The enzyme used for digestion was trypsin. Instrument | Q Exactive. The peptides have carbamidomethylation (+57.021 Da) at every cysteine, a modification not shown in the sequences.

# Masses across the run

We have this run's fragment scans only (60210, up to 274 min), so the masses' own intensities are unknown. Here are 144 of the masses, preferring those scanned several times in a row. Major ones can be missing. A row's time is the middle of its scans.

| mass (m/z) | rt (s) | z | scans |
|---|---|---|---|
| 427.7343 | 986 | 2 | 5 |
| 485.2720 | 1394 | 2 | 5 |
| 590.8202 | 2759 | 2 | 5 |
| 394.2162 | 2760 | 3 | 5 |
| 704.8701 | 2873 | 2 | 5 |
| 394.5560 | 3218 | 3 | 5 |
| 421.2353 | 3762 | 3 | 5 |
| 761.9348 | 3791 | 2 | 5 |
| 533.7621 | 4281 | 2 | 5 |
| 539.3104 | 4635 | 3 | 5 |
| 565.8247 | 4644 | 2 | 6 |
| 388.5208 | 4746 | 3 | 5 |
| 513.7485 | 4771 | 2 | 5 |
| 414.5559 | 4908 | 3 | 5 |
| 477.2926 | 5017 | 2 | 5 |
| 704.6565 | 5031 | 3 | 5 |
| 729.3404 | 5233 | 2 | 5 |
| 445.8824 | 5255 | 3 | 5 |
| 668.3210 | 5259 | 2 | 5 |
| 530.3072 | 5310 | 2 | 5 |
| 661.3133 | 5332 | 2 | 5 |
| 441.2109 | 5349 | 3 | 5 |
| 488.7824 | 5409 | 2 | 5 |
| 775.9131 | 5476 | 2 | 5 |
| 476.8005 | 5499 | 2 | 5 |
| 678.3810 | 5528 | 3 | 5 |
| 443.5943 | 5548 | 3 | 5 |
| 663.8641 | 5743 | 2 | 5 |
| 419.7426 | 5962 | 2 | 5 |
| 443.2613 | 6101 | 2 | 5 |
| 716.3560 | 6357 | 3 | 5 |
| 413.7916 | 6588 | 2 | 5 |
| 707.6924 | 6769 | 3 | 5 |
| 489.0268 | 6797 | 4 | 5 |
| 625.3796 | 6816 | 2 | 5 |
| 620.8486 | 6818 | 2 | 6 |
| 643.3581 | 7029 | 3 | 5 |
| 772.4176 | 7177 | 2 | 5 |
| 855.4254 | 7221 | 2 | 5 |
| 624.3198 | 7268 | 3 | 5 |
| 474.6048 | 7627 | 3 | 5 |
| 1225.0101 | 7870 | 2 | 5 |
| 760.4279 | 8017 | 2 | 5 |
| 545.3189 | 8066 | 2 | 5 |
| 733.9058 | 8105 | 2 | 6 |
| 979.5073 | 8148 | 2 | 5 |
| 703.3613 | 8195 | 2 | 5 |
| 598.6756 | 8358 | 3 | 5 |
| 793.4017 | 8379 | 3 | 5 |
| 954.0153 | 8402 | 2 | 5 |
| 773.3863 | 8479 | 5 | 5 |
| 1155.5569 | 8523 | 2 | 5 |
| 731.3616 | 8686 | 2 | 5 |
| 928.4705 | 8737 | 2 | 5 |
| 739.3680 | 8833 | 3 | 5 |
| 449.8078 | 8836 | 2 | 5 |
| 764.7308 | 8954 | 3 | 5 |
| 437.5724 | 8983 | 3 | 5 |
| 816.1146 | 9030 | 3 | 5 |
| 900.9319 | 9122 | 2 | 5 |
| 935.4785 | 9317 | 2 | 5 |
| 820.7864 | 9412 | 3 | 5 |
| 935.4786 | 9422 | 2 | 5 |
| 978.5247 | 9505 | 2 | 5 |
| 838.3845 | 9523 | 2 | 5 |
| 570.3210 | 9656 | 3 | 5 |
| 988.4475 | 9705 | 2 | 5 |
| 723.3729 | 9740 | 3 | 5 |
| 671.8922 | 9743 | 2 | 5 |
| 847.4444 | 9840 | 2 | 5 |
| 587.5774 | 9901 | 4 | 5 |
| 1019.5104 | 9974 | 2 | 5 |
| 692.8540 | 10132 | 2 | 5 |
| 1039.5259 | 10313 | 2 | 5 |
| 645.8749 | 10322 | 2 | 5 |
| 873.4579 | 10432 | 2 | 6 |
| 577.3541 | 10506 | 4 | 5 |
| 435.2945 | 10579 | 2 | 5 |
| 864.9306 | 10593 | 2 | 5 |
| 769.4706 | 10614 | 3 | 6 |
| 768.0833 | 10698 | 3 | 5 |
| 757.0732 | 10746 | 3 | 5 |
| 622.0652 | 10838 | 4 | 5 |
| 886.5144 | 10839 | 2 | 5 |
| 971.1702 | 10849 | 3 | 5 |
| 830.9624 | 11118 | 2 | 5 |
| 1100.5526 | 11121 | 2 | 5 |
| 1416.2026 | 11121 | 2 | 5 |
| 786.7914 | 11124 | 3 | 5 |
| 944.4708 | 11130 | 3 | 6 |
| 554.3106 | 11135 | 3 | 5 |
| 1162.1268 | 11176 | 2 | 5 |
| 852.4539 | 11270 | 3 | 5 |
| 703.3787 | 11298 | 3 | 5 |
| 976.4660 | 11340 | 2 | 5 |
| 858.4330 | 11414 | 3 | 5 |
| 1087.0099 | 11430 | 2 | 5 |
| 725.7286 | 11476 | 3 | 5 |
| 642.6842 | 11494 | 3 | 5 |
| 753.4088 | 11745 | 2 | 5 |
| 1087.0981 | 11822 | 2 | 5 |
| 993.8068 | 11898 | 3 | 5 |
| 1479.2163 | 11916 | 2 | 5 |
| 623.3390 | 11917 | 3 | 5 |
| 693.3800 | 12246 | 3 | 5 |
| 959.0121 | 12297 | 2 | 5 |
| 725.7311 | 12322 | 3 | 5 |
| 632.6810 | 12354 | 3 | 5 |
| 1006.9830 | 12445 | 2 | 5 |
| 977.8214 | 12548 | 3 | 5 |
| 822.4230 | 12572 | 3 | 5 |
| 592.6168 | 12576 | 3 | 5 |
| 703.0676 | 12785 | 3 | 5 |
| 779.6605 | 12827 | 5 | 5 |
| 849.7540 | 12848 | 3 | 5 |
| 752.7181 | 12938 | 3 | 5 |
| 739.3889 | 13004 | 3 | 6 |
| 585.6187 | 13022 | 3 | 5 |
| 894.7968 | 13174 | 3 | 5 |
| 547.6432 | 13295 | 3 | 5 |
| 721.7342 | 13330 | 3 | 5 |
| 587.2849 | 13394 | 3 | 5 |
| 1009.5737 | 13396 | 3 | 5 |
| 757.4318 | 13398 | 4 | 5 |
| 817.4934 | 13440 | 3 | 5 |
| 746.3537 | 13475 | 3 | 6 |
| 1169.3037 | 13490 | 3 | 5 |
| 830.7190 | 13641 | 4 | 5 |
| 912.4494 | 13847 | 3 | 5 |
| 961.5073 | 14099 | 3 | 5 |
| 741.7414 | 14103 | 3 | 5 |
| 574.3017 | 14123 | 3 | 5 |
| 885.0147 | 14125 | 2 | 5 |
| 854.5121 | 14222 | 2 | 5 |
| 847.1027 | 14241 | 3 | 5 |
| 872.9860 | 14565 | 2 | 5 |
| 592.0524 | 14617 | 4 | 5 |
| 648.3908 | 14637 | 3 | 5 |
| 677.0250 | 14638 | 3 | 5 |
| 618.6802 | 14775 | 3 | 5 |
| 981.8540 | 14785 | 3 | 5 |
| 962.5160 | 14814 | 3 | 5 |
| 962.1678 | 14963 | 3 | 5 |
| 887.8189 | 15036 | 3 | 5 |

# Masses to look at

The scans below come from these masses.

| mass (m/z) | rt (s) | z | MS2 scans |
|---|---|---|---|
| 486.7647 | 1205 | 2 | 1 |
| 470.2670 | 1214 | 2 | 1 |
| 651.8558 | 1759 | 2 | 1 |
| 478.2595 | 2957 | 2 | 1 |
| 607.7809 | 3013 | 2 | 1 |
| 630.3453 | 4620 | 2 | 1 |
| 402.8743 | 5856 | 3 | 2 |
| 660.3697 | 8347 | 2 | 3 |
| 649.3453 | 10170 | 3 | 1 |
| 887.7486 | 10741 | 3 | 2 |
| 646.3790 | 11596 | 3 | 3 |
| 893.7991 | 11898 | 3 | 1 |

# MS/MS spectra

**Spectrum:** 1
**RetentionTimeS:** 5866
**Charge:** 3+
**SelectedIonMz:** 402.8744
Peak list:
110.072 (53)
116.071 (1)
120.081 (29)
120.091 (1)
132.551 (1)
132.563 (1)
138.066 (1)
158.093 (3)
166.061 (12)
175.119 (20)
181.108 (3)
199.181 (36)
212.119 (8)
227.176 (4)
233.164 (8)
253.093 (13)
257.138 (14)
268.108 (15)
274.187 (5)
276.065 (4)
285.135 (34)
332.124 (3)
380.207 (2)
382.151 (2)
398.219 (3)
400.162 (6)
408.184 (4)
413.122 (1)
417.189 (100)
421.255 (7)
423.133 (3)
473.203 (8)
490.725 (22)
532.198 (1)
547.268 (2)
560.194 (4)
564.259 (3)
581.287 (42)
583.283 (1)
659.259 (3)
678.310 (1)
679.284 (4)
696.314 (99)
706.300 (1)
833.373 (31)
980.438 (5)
Best match: LIFHDCFVR (prob. 95%) or LLFHDCFVR (prob. 5%)
Interpreted peaks under the best match: 110.072 = Imm-H, 120.081 = Imm-F, 158.093 = y1-NH3, 175.119 = y1, 199.181 = a2, 227.176 = b2, 253.093 = internal-HD, 257.138 = internal-FH-CO, 274.187 = y2, 276.065 = internal-DC, 285.135 = internal-FH, 398.219 = internal-IFH, 400.162 = internal-FHD, 408.184 = y6-H2O^2+, 413.122 = internal-HDC, 417.189 = y6^2+, 421.255 = y3, 423.133 = internal-DCF, 490.725 = y7^2+, 547.268 = y8^2+, 560.194 = internal-FHDC, 564.259 = y4-NH3, 581.287 = y4, 678.310 = y5-H2O, 679.284 = y5-NH3, 696.314 = y5, 833.373 = y6, 980.438 = y7

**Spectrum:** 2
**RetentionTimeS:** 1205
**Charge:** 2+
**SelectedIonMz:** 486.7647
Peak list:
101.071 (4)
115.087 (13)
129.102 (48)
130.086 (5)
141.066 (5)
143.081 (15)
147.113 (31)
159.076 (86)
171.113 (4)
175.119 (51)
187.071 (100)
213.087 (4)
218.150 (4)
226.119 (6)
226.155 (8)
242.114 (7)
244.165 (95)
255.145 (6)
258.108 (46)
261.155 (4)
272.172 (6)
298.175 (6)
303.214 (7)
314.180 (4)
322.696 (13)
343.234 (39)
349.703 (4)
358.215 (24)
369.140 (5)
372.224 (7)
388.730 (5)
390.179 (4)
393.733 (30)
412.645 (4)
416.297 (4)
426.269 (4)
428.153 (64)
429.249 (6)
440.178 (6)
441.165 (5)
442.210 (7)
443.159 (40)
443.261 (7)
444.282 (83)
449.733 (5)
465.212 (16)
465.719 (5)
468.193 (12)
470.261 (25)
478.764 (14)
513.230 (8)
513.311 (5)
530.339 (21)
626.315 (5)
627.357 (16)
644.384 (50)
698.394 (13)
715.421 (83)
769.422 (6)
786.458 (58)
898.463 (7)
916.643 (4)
Best match: DAAANNLKR (prob. 99%)
Interpreted peaks: 115.087 = internal-AA-CO, 143.081 = internal-AA, 159.076 = a2, 175.119 = y1, 187.071 = b2, 258.108 = b3, 303.214 = y2, 314.180 = y5-NH3^2+, 322.696 = y5^2+, 349.703 = y6-NH3^2+, 358.215 = y6^2+, 393.733 = y7^2+, 416.297 = y3, 429.249 = y8^2+, 513.311 = y4-NH3, 530.339 = y4, 627.357 = y5-NH3, 644.384 = y5, 698.394 = y6-NH3, 715.421 = y6, 786.458 = y7

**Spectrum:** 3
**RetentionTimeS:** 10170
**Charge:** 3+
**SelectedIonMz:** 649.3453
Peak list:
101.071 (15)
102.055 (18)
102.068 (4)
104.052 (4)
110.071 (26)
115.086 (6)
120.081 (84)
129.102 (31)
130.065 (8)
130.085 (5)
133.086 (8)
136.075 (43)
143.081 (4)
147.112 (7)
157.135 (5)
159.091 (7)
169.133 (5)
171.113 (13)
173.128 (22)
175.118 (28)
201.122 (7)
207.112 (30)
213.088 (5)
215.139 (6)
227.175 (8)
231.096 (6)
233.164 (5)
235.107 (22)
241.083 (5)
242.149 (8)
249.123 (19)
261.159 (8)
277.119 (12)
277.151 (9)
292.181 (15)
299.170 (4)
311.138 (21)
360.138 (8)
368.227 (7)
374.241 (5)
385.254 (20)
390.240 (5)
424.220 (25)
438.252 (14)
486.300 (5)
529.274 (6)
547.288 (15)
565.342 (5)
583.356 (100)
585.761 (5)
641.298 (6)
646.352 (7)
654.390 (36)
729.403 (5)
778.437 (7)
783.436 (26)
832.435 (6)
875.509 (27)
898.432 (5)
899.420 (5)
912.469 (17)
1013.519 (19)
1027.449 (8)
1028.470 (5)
Best match: unknown

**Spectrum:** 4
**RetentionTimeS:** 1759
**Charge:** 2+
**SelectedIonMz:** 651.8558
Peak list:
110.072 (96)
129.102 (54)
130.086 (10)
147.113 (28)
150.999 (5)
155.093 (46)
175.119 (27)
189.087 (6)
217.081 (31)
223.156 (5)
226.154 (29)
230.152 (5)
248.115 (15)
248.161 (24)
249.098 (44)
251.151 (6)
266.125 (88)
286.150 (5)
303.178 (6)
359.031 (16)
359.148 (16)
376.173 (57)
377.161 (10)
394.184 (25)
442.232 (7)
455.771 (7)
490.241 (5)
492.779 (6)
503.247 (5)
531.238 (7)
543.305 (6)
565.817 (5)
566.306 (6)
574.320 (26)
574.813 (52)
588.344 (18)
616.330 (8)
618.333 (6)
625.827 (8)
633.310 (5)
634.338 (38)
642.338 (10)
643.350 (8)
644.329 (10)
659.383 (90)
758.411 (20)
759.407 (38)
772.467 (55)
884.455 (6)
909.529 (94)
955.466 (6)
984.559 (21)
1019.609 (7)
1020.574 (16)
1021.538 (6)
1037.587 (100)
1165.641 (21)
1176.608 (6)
Best match: HQQHIASVVQR (prob. 99%)
Interpreted peaks: 110.072 = Imm-H, 175.119 = y1, 223.156 = internal-HI-CO, 248.115 = b2-H2O, 249.098 = b2-NH3, 251.151 = internal-HI, 266.125 = b2, 286.150 = y2-NH3, 303.178 = y2, 376.173 = b3-H2O, 377.161 = b3-NH3, 394.184 = b3, 442.232 = b8-H2O^2+, 503.247 = a4, 531.238 = b4, 574.320 = y10-H2O^2+, 574.813 = y10-NH3^2+, 588.344 = y5, 616.330 = a5, 643.350 = parent-NH3^2+, 644.329 = b5, 659.383 = y6, 772.467 = y7, 909.529 = y8, 1020.574 = y9-NH3, 1037.587 = y9, 1165.641 = y10

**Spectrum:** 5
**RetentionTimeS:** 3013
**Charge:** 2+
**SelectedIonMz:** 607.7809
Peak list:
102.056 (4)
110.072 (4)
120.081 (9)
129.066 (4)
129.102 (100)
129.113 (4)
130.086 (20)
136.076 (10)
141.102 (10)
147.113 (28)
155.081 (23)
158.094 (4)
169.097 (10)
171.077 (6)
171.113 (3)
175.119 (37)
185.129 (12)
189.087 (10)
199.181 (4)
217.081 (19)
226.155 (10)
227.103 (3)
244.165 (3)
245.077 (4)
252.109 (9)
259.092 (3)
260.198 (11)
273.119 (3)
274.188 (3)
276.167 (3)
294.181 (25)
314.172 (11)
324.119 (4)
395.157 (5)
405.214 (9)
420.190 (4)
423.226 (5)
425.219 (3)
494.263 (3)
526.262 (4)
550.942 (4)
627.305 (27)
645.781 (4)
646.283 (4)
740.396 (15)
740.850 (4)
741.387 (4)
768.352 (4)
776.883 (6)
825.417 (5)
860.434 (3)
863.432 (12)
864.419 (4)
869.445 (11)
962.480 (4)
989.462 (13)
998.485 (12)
Best match: TDEELTTYSR (prob. 99%)
Interpreted peaks: 102.056 = Imm-E, 129.113 = Imm-R, 136.076 = Imm-Y, 158.094 = y1-NH3, 175.119 = y1, 189.087 = a2, 217.081 = b2, 425.219 = y3, 526.262 = y4, 627.305 = y5, 740.396 = y6, 869.445 = y7, 998.485 = y8

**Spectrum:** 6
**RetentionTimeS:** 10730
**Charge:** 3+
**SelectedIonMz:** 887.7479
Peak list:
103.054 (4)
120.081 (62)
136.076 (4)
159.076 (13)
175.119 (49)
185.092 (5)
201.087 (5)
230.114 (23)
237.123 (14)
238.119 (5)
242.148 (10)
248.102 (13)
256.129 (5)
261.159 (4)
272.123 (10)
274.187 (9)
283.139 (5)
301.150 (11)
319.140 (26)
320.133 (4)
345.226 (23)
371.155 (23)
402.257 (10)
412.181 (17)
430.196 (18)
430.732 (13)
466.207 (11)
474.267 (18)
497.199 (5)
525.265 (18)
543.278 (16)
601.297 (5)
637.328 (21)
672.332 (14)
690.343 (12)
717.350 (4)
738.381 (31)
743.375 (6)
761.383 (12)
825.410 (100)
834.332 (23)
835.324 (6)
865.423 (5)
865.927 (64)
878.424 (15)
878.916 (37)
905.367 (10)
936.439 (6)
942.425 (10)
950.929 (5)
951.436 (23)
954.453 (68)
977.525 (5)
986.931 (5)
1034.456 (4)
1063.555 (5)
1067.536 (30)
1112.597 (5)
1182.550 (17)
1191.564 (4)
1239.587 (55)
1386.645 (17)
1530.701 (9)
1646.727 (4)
Best match: unassigned

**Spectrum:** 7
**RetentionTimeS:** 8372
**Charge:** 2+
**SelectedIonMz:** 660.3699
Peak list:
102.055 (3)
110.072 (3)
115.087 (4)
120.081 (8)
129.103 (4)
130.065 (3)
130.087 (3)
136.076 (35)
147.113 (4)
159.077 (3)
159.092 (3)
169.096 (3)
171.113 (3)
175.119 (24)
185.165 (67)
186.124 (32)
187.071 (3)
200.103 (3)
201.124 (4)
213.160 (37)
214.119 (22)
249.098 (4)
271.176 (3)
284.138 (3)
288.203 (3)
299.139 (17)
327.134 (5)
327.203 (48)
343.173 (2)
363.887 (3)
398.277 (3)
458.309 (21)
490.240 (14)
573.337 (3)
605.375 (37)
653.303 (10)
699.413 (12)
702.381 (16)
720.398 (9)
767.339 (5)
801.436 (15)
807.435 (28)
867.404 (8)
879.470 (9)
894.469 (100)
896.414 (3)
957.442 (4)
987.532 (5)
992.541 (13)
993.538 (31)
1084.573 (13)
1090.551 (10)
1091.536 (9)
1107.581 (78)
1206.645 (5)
Best match: IVNVSSDFGLLR (prob. 99%)
Interpreted peaks: 120.081 = Imm-F, 171.113 = internal-GL, 175.119 = y1, 185.165 = a2, 186.124 = internal-VN-CO, 213.160 = b2, 214.119 = internal-VN, 271.176 = y2-NH3, 288.203 = y2, 327.203 = b3, 458.309 = y4, 605.375 = y5, 720.398 = y6, 807.435 = y7, 894.469 = y8, 993.538 = y9, 1090.551 = y10-NH3, 1107.581 = y10, 1206.645 = y11

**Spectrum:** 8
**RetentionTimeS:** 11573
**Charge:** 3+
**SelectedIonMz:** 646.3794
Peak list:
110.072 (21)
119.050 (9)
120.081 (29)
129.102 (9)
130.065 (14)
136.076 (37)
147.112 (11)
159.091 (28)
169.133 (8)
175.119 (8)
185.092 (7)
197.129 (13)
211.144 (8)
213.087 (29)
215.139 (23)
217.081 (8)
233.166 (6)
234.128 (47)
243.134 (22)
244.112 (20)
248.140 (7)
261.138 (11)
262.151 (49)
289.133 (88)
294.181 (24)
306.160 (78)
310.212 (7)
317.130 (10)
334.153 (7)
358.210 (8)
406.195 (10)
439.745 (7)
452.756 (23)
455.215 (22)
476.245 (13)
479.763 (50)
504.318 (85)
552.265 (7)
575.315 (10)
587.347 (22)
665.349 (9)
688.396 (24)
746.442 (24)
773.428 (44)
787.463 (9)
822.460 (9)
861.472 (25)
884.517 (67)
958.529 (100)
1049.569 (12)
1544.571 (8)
Best match: no reliable match

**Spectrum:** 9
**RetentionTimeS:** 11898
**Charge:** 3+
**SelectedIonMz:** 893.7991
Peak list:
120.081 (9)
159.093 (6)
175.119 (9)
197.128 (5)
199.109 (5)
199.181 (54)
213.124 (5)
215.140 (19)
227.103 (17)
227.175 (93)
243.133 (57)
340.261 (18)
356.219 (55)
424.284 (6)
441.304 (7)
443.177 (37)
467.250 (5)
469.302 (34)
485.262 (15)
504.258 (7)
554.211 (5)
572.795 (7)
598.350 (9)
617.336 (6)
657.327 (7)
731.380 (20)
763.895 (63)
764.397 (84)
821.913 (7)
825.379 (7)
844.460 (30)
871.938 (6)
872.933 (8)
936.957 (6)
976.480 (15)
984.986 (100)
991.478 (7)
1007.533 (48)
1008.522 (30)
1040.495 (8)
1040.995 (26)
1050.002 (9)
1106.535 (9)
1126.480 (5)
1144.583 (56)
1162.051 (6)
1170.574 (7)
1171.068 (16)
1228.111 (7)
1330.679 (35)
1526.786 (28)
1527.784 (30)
Best match: LLLELEPETDPVWHYLNIQNSR (prob. 99%)
Interpreted peaks: 159.093 = Imm-W, 175.119 = y1, 197.128 = internal-PV, 199.109 = internal-EP-CO, 199.181 = a2, 215.140 = internal-LE-CO, 227.103 = internal-EP, 227.175 = b2, 243.133 = internal-LE, 340.261 = b3, 356.219 = internal-LLE, 441.304 = a4, 443.177 = internal-PETD, 469.302 = b4, 485.262 = internal-LELE, 504.258 = y4, 572.795 = y9^2+, 617.336 = y5, 657.327 = y10-NH3^2+, 731.380 = y6, 763.895 = y12^2+, 764.397 = y12^2+ isotope, 844.460 = y7, 871.938 = y14^2+, 976.480 = y16-NH3^2+, 984.986 = y16^2+, 1007.533 = y8, 1040.495 = y17-H2O^2+, 1040.995 = y17-NH3^2+, 1144.583 = y9, 1162.051 = y19-NH3^2+, 1170.574 = y19^2+, 1171.068 = y19^2+ isotope, 1330.679 = y10, 1526.786 = y12, 1527.784 = y12 isotope

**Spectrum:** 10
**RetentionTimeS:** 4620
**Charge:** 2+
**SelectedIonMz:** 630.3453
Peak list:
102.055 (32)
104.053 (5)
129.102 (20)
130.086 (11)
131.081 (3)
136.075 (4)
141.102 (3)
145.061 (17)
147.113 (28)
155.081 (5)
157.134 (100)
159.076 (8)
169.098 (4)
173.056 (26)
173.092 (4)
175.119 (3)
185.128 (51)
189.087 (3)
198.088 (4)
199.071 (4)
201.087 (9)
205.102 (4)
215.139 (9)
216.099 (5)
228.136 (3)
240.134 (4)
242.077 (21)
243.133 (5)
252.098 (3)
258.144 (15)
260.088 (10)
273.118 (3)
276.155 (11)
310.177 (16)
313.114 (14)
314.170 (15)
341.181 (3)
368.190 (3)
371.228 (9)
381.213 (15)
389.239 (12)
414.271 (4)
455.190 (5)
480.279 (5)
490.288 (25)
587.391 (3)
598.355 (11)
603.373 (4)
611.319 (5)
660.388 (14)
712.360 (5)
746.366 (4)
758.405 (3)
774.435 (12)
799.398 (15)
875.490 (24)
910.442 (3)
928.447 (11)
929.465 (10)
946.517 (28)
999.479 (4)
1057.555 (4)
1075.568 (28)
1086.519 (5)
Best match: ALEATNGITLEK (prob. 99%)
Interpreted peaks: 102.055 = Imm-E, 129.102 = y1-H2O, 130.086 = y1-NH3, 147.113 = y1, 155.081 = internal-AT-H2O, 157.134 = a2, 173.092 = internal-AT, 185.128 = b2, 198.088 = internal-TN-H2O, 201.087 = internal-EA, 215.139 = internal-IT, 216.099 = internal-TN, 243.133 = internal-LE, 258.144 = y2-H2O, 273.118 = internal-TNG, 276.155 = y2, 314.170 = b3, 371.228 = y3-H2O, 389.239 = y3, 490.288 = y4, 603.373 = y5, 660.388 = y6, 774.435 = y7, 875.490 = y8, 946.517 = y9, 1057.555 = y10-H2O, 1075.568 = y10

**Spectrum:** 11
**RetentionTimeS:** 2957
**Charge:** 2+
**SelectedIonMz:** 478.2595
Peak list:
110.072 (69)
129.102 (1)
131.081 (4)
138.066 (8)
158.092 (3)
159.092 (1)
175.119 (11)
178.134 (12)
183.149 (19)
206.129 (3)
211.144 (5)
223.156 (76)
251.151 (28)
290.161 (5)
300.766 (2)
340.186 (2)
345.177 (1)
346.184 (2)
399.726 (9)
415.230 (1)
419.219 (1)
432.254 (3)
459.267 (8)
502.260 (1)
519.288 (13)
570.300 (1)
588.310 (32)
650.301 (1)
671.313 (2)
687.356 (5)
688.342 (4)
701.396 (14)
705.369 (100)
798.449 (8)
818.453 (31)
Best match: HIWSSGIR (prob. 99%)
Interpreted peaks: 110.072 = Imm-H, 158.092 = y1-NH3, 159.092 = Imm-W, 175.119 = y1, 223.156 = a2, 251.151 = b2, 345.177 = internal-SSGI, 415.230 = y4-NH3, 419.219 = b3-H2O, 432.254 = y4, 502.260 = y5-NH3, 519.288 = y5, 650.301 = b6-H2O, 687.356 = y6-H2O, 688.342 = y6-NH3, 705.369 = y6, 818.453 = y7

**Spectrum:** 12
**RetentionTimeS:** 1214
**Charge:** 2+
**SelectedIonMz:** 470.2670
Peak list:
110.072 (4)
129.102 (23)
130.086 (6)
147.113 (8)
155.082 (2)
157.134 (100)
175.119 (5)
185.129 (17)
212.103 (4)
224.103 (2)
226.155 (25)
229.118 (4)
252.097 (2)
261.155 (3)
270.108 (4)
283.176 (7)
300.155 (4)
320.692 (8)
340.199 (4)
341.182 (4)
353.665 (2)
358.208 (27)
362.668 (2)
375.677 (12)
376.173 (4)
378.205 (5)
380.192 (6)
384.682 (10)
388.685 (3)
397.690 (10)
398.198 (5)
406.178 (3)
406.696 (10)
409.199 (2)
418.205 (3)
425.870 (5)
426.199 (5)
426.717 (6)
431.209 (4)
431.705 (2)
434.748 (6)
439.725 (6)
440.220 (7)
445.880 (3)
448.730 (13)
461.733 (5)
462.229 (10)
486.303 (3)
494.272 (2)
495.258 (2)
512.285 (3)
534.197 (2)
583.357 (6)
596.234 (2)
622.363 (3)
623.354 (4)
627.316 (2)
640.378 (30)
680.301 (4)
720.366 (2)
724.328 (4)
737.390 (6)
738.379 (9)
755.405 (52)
Best match: AIDGPKPNK (prob. 99%)
Interpreted peaks: 129.102 = y1-H2O, 130.086 = y1-NH3, 147.113 = y1, 155.082 = internal-GP, 157.134 = a2, 185.129 = b2, 212.103 = internal-PN, 226.155 = internal-PK, 229.118 = internal-ID, 261.155 = y2, 270.108 = internal-DGP, 283.176 = internal-GPK, 300.155 = b3, 320.692 = y6^2+, 340.199 = y3-H2O, 341.182 = y3-NH3, 358.208 = y3, 378.205 = y7^2+, 434.748 = y8^2+, 486.303 = y4, 583.357 = y5, 623.354 = y6-NH3, 640.378 = y6, 737.390 = y7-H2O, 738.379 = y7-NH3, 755.405 = y7

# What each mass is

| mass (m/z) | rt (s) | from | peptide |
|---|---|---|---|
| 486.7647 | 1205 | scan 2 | DAAANNLKR |
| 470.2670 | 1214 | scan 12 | AIDGPKPNK |
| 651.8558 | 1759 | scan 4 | HQQHIASVVQR |
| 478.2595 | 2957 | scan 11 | HIWSSGIR |
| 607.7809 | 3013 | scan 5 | TDEELTTYSR |
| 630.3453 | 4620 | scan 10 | ALEATNGITLEK |
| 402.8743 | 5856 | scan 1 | LIFHDCFVR |
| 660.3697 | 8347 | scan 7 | IVNVSSDFGLLR |
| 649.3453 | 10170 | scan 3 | no label |
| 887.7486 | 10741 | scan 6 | no label |
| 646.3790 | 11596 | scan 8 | no label |
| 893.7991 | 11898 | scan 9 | LLLELEPETDPVWHYLNIQNSR |